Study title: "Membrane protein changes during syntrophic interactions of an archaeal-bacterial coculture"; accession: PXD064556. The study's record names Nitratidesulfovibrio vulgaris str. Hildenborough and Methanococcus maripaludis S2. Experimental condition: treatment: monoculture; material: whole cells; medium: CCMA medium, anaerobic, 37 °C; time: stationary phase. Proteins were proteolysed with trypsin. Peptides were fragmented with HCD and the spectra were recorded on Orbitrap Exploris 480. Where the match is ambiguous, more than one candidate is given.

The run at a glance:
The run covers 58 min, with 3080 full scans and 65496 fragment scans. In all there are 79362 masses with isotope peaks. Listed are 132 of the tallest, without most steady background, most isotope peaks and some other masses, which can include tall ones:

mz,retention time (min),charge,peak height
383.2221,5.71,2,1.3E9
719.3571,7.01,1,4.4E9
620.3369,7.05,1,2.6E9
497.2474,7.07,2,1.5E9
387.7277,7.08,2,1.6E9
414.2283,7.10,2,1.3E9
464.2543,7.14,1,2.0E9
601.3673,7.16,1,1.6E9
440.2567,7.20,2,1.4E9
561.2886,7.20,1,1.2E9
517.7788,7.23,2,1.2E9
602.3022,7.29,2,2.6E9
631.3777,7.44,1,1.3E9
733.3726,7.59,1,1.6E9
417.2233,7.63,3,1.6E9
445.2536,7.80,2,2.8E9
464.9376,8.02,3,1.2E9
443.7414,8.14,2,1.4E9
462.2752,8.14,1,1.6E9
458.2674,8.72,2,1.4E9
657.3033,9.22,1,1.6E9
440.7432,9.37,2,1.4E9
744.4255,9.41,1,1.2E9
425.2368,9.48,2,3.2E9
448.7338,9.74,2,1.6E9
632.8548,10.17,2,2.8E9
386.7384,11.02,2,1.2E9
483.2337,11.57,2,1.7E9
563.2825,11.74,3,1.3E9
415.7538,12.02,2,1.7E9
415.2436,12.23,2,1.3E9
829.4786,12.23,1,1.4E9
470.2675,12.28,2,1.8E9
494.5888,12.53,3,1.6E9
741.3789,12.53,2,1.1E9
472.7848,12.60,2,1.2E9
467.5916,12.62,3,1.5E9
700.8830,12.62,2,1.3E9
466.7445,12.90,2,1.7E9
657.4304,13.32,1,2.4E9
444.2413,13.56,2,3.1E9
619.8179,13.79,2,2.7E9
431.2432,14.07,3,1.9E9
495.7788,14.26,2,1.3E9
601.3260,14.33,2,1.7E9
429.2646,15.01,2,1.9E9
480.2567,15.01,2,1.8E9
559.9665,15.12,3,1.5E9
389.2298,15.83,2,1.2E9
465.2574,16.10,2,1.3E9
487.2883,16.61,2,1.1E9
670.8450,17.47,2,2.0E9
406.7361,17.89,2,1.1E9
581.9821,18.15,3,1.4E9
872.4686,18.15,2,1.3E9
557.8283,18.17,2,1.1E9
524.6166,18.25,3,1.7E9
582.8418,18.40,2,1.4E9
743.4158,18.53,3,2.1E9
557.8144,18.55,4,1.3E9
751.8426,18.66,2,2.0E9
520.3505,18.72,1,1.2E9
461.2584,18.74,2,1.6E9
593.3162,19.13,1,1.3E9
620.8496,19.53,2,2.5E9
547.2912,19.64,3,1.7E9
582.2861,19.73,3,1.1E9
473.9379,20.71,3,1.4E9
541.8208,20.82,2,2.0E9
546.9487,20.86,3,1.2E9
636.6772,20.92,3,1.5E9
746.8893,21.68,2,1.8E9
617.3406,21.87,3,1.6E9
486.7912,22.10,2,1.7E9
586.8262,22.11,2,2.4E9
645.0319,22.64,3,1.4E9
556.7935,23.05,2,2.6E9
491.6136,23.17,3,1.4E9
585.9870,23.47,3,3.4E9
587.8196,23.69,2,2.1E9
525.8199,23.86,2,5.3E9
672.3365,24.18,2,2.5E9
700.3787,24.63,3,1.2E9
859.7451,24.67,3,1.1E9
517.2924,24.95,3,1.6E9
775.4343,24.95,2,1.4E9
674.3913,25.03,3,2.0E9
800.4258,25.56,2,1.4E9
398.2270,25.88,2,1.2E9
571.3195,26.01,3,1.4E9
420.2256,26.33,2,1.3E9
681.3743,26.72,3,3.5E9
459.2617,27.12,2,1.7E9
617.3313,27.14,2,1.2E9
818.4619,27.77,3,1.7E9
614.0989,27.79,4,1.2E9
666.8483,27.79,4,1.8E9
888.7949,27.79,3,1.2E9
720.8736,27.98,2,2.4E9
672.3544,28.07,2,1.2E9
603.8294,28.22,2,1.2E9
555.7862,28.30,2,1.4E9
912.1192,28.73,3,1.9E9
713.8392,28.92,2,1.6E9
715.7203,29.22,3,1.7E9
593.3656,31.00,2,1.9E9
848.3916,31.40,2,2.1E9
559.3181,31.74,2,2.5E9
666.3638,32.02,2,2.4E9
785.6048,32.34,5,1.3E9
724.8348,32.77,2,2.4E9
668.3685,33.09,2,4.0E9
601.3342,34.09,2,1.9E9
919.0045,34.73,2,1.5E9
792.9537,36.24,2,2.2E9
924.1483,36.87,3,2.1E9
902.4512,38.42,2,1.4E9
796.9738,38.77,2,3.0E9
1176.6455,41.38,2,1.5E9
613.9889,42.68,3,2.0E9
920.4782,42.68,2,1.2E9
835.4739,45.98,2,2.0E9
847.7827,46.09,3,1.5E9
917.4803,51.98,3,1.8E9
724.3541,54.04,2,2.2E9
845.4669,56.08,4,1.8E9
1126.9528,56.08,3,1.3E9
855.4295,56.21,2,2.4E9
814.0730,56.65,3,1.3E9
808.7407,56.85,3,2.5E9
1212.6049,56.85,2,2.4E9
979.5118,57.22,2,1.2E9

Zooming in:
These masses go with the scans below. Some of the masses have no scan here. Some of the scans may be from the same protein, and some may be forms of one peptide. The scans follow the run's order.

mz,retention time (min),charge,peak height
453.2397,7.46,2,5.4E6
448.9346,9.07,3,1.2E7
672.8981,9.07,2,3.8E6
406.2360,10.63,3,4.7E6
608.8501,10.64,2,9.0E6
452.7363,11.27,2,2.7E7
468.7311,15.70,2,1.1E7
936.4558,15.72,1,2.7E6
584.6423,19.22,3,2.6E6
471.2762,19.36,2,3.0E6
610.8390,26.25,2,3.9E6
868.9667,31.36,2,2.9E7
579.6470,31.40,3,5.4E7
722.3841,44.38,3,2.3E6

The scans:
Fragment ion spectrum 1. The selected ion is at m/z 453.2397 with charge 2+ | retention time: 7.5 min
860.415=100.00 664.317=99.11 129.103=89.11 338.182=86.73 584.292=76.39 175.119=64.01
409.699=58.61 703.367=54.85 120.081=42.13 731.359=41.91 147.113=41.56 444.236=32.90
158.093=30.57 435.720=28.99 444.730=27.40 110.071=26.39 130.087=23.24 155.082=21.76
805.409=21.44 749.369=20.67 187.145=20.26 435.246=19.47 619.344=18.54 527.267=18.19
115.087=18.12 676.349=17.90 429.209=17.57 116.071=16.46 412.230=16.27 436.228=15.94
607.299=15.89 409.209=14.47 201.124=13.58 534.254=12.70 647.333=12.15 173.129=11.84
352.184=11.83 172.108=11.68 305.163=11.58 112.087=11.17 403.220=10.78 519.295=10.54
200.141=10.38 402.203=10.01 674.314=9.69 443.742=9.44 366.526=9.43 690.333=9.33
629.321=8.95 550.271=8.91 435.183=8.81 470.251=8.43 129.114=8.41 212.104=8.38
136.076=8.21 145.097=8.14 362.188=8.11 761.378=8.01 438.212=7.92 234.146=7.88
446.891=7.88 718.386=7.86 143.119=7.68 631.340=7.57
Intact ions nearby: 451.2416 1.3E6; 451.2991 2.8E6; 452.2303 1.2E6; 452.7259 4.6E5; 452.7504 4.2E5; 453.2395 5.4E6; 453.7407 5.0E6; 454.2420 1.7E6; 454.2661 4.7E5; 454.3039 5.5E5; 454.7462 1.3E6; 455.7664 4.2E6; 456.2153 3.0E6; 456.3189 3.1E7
Fragment assignments: y1 +R at 175.12, y3 +NF at 436.23, y7 at 749.37, b5 at 470.25, b6 +N at 584.29, b7 +F at 731.36, y1-17 at 158.09, y2-17 at 305.16, a1 at 129.11, a7 at 703.37, p-18^2 at 444.24, p-17^2 at 444.73, imm R-17 at 112.09, imm F at 120.08
Top candidate: RNAGANFR
Confidence: 40%
Runners-up: other (confidence 60%)
From: Uncharacterized protein (Dvul_2229, A0A0H3ABY1, Nitratidesulfovibrio vulgaris), if the peptide is right

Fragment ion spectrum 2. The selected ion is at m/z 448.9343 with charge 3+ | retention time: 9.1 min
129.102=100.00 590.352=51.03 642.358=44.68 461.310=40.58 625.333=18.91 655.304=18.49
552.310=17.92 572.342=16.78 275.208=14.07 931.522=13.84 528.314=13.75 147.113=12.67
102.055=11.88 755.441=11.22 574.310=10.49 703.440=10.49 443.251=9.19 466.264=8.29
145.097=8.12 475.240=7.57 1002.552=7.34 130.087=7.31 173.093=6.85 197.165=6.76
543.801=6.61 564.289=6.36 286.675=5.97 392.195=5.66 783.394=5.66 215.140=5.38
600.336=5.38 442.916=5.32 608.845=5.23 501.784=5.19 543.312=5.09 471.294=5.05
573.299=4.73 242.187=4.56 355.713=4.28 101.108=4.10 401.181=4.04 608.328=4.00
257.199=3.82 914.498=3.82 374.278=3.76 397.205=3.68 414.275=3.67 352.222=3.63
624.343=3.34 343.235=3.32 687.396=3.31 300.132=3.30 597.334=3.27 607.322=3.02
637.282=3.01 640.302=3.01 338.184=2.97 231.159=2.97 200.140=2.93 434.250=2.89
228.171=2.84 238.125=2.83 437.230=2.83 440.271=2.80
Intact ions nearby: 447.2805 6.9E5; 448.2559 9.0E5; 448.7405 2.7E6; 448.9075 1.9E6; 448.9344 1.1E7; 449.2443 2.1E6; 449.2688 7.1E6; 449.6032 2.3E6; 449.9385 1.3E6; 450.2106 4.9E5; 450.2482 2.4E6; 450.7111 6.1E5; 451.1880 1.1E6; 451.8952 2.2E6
Fragment assignments: y1 +K at 147.11, y2 +K at 275.21, y3 +V at 374.28, y4 +S at 461.31, y4^2 at 231.16, y5 +E at 590.35, y6 +I at 703.44, y6^2 at 352.22, y9 +GGN at 931.52, y9^2 at 466.26, y10 +A at 1002.55, y10^2 at 501.78, y11^2 +T at 552.31, y12^2 +I at 608.85, b2 +KI at 242.19, b3 +T at 343.24, b4 +A at 414.28, b5 +G at 471.29, b6 +G at 528.31, b7 +N at 642.36, b8 +I at 755.44, y1-18 at 129.10, y1-17 at 130.09, y2-18 at 257.20, y5-18 at 572.34, y5-18^2 at 286.68, y9-17 at 914.50, y12-17^2 at 600.34, b7-18 at 624.34, b7-17 at 625.33, a1 at 101.11, int. TA-28 at 145.10, int. TA at 173.09, int. IT at 215.14, int. VK at 228.17, int. AGGN at 300.13, imm E at 102.06
Top candidate: KITAGGNIESVKK
Confidence: 99%
From: Probable GTP 3',8-cyclase (moaA, Q6LZQ3)

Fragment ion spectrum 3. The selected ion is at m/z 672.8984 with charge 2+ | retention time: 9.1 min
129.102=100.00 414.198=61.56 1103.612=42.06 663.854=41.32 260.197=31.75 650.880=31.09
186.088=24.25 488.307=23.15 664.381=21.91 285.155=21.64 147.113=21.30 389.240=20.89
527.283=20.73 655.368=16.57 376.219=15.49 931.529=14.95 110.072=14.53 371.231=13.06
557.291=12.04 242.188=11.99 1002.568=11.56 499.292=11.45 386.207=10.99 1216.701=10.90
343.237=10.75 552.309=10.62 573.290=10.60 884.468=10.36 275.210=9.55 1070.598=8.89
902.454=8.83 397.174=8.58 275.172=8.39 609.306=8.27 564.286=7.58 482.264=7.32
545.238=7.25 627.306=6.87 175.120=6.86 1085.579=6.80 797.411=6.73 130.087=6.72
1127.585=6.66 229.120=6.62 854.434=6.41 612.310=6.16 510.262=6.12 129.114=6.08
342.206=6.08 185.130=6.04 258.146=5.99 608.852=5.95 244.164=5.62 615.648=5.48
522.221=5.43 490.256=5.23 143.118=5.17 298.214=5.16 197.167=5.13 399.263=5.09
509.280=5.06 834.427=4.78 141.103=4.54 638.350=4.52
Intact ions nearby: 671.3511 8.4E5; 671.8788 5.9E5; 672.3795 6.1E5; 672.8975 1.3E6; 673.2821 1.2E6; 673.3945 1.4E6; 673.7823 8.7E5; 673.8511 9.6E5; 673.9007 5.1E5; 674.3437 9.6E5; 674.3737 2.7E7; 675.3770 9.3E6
The same neutral mass as scan 2, in a different charge state and at about the same time. The peaks in common include scan 2's b2, b3, y1, y2, y9, y10, y11^2 and y12^2.
Fragment assignments: y1 +K at 147.11, y2 +K at 275.21, y9 at 931.53, y10 +A at 1002.57, y11 +T at 1103.61, y11^2 at 552.31, y12 +I at 1216.70, y12^2 at 608.85, b2 +KI at 242.19, b3 +T at 343.24, b11 at 1070.60, y1-18 at 129.10, y1-17 at 130.09, b11-17^2 at 527.28, p-17^2 at 664.38, int. AGG at 186.09
Top candidate: KITAGGNIESVKK
Confidence: 99%
From: Probable GTP 3',8-cyclase (moaA, Q6LZQ3)

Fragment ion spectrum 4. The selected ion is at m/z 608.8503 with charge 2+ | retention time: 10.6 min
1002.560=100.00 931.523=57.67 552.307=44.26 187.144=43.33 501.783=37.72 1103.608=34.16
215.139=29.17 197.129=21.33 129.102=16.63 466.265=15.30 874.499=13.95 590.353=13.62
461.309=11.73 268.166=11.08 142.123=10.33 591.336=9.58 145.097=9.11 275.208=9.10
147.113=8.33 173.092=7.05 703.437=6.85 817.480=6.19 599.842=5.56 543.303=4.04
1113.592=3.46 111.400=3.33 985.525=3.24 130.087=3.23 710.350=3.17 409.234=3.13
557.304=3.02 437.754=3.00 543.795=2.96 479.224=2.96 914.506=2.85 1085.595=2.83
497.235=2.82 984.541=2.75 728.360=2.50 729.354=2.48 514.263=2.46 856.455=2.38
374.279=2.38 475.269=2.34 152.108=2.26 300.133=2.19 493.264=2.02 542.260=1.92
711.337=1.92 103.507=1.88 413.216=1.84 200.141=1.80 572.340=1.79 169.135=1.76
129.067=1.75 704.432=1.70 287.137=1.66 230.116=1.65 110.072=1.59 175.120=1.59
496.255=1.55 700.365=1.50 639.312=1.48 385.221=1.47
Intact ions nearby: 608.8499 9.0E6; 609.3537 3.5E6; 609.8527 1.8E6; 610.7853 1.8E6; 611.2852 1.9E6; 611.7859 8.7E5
Against scan 2, the neutral mass is about 128.10 Da lighter. Recurring here: scan 2's y4, y5, y6, y9, y9^2, y10, y10^2 and y11^2. Shifted by that mass: that scan's b3 to 215.14 (b2 here), b7 to 514.26 (b6 here).
Fragment assignments: y1 +K at 147.11, y2 +K at 275.21, y3 +V at 374.28, y4 +S at 461.31, y5 +E at 590.35, y6 +I at 703.44, y7 +N at 817.48, y8 +G at 874.50, y8^2 at 437.75, y9 +G at 931.52, y9^2 at 466.27, y10 +A at 1002.56, y10^2 at 501.78, y11 +T at 1103.61, y11^2 at 552.31, b2 +IT at 215.14, b6 at 514.26, y1-18 at 129.10, y1-17 at 130.09, y5-18 at 572.34, y10-18 at 984.54, y10-17 at 985.53, y11-18 at 1085.60, y11-18^2 at 543.30, y11-17^2 at 543.80, b2-18 at 197.13, b3-18 at 268.17, b6-18 at 496.26, b6-17 at 497.24, a2 at 187.14, p-18^2 at 599.84, int. AG at 129.07, int. TA-28 at 145.10, int. TA at 173.09, int. TAG at 230.12, int. TAGG at 287.14, int. AGGN at 300.13
Top candidate: ITAGGNIESVKK
Confidence: 99%
From: Probable GTP 3',8-cyclase (moaA, Q6LZQ3)

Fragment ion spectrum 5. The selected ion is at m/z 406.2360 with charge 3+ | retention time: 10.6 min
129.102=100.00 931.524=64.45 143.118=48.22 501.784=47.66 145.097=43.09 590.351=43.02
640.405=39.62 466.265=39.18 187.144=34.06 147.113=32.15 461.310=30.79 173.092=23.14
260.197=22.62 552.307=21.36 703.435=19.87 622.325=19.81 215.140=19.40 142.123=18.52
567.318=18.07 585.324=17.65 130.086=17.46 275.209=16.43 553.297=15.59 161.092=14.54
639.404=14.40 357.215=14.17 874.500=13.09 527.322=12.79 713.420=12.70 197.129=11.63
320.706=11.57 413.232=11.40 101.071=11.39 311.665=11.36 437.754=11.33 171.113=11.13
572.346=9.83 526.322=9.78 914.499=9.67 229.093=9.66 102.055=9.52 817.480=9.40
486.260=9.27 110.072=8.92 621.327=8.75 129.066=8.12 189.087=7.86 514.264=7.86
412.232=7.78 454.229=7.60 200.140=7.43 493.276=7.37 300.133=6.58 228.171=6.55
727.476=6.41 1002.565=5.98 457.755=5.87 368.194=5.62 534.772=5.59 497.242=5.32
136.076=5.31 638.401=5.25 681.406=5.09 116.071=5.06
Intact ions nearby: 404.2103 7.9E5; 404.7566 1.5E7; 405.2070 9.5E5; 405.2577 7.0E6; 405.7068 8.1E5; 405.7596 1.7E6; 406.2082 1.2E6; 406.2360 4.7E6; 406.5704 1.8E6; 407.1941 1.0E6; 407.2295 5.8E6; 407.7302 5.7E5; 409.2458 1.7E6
Same neutral mass as scan 4, in a different charge state and at about the same time. Recurring here: scan 4's y7, y8, y8^2, y9, y9^2, y10, y10^2 and y11^2.
Fragment assignments: y1 +K at 147.11, y2 +K at 275.21, y4 +SV at 461.31, y5 +E at 590.35, y6 +I at 703.44, y7 +N at 817.48, y8 +G at 874.50, y8^2 at 437.75, y9 +G at 931.52, y9^2 at 466.27, y10 +A at 1002.57, y10^2 at 501.78, y11^2 +T at 552.31, b2 +IT at 215.14, b6 at 514.26, y1-18 at 129.10, y1-17 at 130.09, y5-18 at 572.35, y9-17 at 914.50, y9-17^2 at 457.76, b2-18 at 197.13, a2 at 187.14, int. AG-28 at 101.07, int. AG at 129.07, int. TA-28 at 145.10, int. TA at 173.09, int. VK at 228.17, int. GGN at 229.09, int. AGGN at 300.13, imm E at 102.06
Top candidate: ITAGGNIESVKK
Confidence: 99%
From: Probable GTP 3',8-cyclase (moaA, Q6LZQ3)

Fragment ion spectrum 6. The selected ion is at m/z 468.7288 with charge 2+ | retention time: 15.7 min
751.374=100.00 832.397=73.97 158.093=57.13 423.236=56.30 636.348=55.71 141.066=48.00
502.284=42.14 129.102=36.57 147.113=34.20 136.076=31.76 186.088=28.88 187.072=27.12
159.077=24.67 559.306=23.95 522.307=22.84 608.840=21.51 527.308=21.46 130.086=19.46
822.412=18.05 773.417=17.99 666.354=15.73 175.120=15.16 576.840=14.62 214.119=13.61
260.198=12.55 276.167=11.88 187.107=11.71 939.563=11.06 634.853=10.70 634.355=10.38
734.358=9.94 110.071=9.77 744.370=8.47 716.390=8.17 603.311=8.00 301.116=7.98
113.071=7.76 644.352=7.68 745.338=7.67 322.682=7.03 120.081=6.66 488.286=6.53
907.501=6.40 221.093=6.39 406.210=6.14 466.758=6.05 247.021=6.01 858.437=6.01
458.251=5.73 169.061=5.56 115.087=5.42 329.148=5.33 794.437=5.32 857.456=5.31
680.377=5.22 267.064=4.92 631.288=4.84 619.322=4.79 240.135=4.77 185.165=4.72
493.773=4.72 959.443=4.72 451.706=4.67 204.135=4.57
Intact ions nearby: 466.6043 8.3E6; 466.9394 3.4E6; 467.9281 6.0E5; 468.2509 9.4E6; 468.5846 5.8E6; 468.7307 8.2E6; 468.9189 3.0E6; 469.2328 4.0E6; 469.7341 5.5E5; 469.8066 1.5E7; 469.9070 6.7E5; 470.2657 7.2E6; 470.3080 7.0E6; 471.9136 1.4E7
Fragment assignments: y1 +R at 175.12, y2 +T at 276.17, y3 +F at 423.24, y4 +V at 522.31, y5 +N at 636.35, y6 +D at 751.37, y7 +A at 822.41, b2 +NA at 186.09, b3 +D at 301.12, y3-17 at 406.21, y5-17 at 619.32, b2-17 at 169.06, a2 at 158.09, int. DNV at 329.15, imm F at 120.08
Top candidate: NADNVFTR
Confidence: 90%
From: Probable GTP 3',8-cyclase (moaA, Q6LZQ3)

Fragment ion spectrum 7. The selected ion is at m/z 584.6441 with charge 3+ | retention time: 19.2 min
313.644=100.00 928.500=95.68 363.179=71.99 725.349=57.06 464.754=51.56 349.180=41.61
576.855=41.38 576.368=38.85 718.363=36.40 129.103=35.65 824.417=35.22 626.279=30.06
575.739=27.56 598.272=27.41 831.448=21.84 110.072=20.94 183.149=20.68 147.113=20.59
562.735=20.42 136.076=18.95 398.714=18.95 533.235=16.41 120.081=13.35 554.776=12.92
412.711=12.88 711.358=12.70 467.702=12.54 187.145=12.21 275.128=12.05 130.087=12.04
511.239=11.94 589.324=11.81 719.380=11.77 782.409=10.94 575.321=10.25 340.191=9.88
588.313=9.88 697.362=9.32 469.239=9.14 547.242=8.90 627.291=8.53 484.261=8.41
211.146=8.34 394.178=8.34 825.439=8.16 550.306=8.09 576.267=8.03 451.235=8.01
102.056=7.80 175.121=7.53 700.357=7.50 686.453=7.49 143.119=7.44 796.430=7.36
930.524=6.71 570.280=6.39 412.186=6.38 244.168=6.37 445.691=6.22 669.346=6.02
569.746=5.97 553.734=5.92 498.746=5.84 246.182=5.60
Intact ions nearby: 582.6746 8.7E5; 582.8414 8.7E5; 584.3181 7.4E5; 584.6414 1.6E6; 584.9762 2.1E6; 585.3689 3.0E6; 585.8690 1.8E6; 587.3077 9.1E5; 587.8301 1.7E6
Fragment assignments: y1 +K at 147.11, y5 at 589.32, y6 +E at 718.36, y7 +I at 831.45, y8 +P at 928.50, y8^2 at 464.75, b2 +HH at 275.13, b3 +H at 412.19, b5 +VD at 626.28, b5^2 at 313.64, b6 +V at 725.35, b6^2 at 363.18, b7 +V at 824.42, b7^2 at 412.71, y1-18 at 129.10, y1-17 at 130.09, y6-18 at 700.36, b3-18 at 394.18, int. PI-28 at 183.15, int. PI at 211.15, int. PIEEE at 598.27, int. PIEEEI at 711.36, imm E at 102.06, imm H at 110.07
Top candidate: HHHVDVVPIEEEIAK
Confidence: 99%
From: Probable GTP 3',8-cyclase (moaA, Q6LZQ3)

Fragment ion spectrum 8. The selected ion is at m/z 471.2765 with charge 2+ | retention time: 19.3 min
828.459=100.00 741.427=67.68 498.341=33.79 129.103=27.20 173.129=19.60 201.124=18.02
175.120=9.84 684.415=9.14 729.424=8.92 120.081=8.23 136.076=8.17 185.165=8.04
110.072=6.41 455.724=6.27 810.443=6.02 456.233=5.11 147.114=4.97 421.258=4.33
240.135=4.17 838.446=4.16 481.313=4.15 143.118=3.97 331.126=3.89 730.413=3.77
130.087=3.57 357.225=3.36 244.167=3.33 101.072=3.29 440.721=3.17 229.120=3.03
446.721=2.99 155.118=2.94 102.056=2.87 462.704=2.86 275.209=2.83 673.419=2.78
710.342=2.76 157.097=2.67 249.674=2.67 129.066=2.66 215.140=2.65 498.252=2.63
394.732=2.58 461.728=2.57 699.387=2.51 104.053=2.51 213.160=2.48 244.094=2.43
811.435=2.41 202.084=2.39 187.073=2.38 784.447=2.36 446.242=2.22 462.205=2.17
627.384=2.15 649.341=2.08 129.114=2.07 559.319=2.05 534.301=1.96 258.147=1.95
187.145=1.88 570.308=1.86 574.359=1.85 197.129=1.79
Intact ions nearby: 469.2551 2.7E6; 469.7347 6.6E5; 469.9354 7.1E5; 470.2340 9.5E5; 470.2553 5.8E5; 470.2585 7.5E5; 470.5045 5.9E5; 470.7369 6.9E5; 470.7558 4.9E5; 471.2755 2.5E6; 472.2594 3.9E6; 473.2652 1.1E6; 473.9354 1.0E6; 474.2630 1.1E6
Fragment assignments: y1 +R at 175.12, y4 +PLL at 498.34, y4^2 at 249.67, y5 +E at 627.38, y7 +GG at 741.43, y8 +S at 828.46, b2 +IS at 201.12, b3 +G at 258.15, y4-17 at 481.31, y8-18 at 810.44, y8-17 at 811.44, b3-18 at 240.14, a2 at 173.13, int. GE at 187.07, int. SGG at 202.08, int. GGE at 244.09, int. SGGE at 331.13, imm E at 102.06, imm R at 129.11
Top candidate: ISGGEPLLR
Confidence: 99%
From: Probable GTP 3',8-cyclase (moaA, Q6LZQ3)

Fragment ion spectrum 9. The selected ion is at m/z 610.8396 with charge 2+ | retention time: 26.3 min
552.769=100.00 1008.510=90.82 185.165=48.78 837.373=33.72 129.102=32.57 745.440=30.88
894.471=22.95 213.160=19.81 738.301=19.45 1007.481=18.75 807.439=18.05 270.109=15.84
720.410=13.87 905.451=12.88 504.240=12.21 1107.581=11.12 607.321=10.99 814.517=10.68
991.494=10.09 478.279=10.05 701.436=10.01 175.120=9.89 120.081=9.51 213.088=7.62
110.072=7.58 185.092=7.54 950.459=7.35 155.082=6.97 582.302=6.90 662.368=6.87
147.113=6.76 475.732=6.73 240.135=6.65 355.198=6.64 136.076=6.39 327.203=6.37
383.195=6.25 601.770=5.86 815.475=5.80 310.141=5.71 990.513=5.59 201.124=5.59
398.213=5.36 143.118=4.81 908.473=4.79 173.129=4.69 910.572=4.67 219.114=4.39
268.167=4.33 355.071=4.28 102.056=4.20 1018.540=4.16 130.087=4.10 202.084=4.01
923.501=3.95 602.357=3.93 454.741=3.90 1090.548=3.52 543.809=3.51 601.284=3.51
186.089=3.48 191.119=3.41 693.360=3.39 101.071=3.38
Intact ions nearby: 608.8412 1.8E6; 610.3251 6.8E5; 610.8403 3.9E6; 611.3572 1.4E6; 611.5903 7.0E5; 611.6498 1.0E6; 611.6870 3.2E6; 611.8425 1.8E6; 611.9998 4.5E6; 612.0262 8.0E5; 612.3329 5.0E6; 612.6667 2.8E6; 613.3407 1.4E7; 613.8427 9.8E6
Fragment assignments: y1 +R at 175.12, y4 +FGV at 478.28, y5 +E at 607.32, y6 +L at 720.41, y7 +S at 807.44, y8 +S at 894.47, y9 +N at 1008.51, y10 +V at 1107.58, b2 +IV at 213.16, b3 +N at 327.20, y9-18 at 990.51, y9-17 at 991.49, y10-17 at 1090.55, a2 at 185.17, imm E at 102.06, imm F at 120.08
Top candidate: IVNSSLEFGVR
Confidence: 99%
From: Probable GTP 3',8-cyclase (moaA, Q6LZQ3)

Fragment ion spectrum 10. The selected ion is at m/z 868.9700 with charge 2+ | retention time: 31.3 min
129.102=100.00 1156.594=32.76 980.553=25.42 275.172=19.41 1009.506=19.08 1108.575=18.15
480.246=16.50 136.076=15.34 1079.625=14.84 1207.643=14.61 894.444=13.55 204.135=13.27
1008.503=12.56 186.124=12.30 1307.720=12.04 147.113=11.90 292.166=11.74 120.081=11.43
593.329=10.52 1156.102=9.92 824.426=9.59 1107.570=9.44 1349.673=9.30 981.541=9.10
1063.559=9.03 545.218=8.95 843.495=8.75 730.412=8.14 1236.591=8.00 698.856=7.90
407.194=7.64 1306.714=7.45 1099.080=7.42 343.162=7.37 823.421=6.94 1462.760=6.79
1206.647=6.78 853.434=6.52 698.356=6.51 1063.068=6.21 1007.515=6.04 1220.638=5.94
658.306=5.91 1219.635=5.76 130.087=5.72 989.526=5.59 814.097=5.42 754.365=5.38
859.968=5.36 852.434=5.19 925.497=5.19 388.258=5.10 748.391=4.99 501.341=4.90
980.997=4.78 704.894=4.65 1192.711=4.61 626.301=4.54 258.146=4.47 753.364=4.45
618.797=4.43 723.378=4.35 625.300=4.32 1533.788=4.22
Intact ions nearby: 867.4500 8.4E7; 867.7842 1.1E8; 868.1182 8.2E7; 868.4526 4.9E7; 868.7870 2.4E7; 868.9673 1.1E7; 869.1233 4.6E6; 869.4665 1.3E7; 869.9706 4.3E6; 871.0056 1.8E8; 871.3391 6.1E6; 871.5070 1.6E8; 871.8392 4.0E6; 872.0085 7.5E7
Fragment assignments: y1 +K at 147.11, y2 +G at 204.14, y3 +A at 275.17, y4 +I at 388.26, y5 +L at 501.34, y7 +ND at 730.41, y8 +I at 843.50, y9 +H at 980.55, y10 +V at 1079.63, y11 +I at 1192.71, y13^2 +TD at 704.89, b6 at 545.22, b7 +I at 658.31, b9 +VH at 894.44, b10 +I at 1007.52, b12 +ND at 1236.59, b12^2 at 618.80, b13 +L at 1349.67, b14 +I at 1462.76, b15 +A at 1533.79, y1-18 at 129.10, y1-17 at 130.09, y2-18 at 186.12, y3-17 at 258.15, b14-17^2 at 723.38, p-18^2 at 859.97, int. IND at 343.16
Top candidate: AGAETDIVHINDLIAGK
Confidence: 99%
From: Phosphoribosylformylglycinamidine synthase subunit PurQ (purQ, Q6M0U0)
Likely interfering peptide: YKDAFQVEEGKVVVNATEIGFEK, 3+, precursor 867.45. Ions: b2 at 292.17, b3 at 407.19, y4 at 480.25, y5 at 593.33, b5 at 625.30, b6 at 753.36, y7 at 823.42, y9 at 1008.50, y10 at 1107.57, y11 at 1206.65

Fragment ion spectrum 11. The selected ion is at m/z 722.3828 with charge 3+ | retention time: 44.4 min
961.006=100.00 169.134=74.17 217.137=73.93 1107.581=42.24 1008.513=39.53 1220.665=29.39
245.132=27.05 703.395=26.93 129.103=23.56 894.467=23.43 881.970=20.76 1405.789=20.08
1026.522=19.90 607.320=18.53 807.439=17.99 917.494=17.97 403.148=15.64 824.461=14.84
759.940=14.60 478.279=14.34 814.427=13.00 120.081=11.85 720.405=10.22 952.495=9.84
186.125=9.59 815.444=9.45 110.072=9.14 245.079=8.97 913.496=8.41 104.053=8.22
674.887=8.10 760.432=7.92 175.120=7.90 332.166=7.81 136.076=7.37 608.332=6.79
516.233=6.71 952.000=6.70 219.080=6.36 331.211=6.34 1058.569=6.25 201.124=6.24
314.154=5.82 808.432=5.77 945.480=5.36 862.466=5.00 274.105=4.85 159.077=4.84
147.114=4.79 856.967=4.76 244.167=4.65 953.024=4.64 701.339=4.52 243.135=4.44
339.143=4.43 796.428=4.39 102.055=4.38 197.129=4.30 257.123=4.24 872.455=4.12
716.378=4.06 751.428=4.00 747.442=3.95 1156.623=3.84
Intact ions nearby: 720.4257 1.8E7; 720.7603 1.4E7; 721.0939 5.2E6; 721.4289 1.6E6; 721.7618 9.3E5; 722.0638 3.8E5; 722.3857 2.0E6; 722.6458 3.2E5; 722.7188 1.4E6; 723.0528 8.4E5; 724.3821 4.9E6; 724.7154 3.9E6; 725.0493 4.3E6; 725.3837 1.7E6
Relative to scan 9, the neutral mass is about 944.46 Da heavier. Recurring here: that scan's y1, y4, y5, y6, y7, y8, y9 and y10.
Fragment assignments: y1 +R at 175.12, y3 +GV at 331.21, y4 +F at 478.28, y5 +E at 607.32, y6 +L at 720.41, y7 +S at 807.44, y8 +S at 894.47, y9 +N at 1008.51, y10 +V at 1107.58, y11 +I at 1220.67, y12^2 +K at 674.89, y13 +G at 1405.79, y13^2 at 703.40, y14^2 +I at 759.94, y15^2 +E at 824.46, y16^2 +D at 881.97, y17^2 +A at 917.49, y18^2 +S at 961.01, y19^2 +M at 1026.52, b2 +LM at 245.13, b3 +S at 332.17, b9 at 945.48, b10 +I at 1058.57, y14-17^2 at 751.43, y15-18^2 at 815.44, y18-18^2 at 952.00, y18-17^2 at 952.50, b3-18 at 314.15, a2 at 217.14, p-18^3 at 716.38, int. SA at 159.08, int. GK at 186.13, int. SL at 201.12, int. MS at 219.08, int. EI at 243.14, int. DE at 245.08, int. SAD at 274.11, int. SADE at 403.15, imm E at 102.06, imm M at 104.05, imm F at 120.08
Top candidate: LMSADEIGKIVNSSLEFGVR
Confidence: 99%
From: Probable GTP 3',8-cyclase (moaA, Q6LZQ3)

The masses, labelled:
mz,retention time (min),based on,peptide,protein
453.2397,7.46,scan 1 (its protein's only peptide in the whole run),RNAGANFR (only a guess),"Uncharacterized protein (A0A0H3ABY1), if the peptide is right (rests on one peptide)"
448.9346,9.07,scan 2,KITAGGNIESVKK,moaA
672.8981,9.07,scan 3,KITAGGNIESVKK,moaA
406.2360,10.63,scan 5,ITAGGNIESVKK,moaA
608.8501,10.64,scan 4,ITAGGNIESVKK,moaA
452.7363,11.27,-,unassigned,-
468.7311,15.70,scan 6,NADNVFTR,moaA
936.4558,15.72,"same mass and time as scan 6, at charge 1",NADNVFTR,moaA
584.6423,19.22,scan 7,HHHVDVVPIEEEIAK,moaA
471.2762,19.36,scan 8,ISGGEPLLR,moaA
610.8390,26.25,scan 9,IVNSSLEFGVR,moaA
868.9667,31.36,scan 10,AGAETDIVHINDLIAGK,purQ
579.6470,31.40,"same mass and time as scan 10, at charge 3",AGAETDIVHINDLIAGK,purQ
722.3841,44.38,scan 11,LMSADEIGKIVNSSLEFGVR,moaA

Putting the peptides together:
- Scans 2, 3, 4, 5, 6, 7, 8, 9 and 11: 7 peptides of Probable GTP 3',8-cyclase (moaA, Q6LZQ3). These scans cover residues 39-58, 62-70, 126-138 and 193-215 of its 297 residues.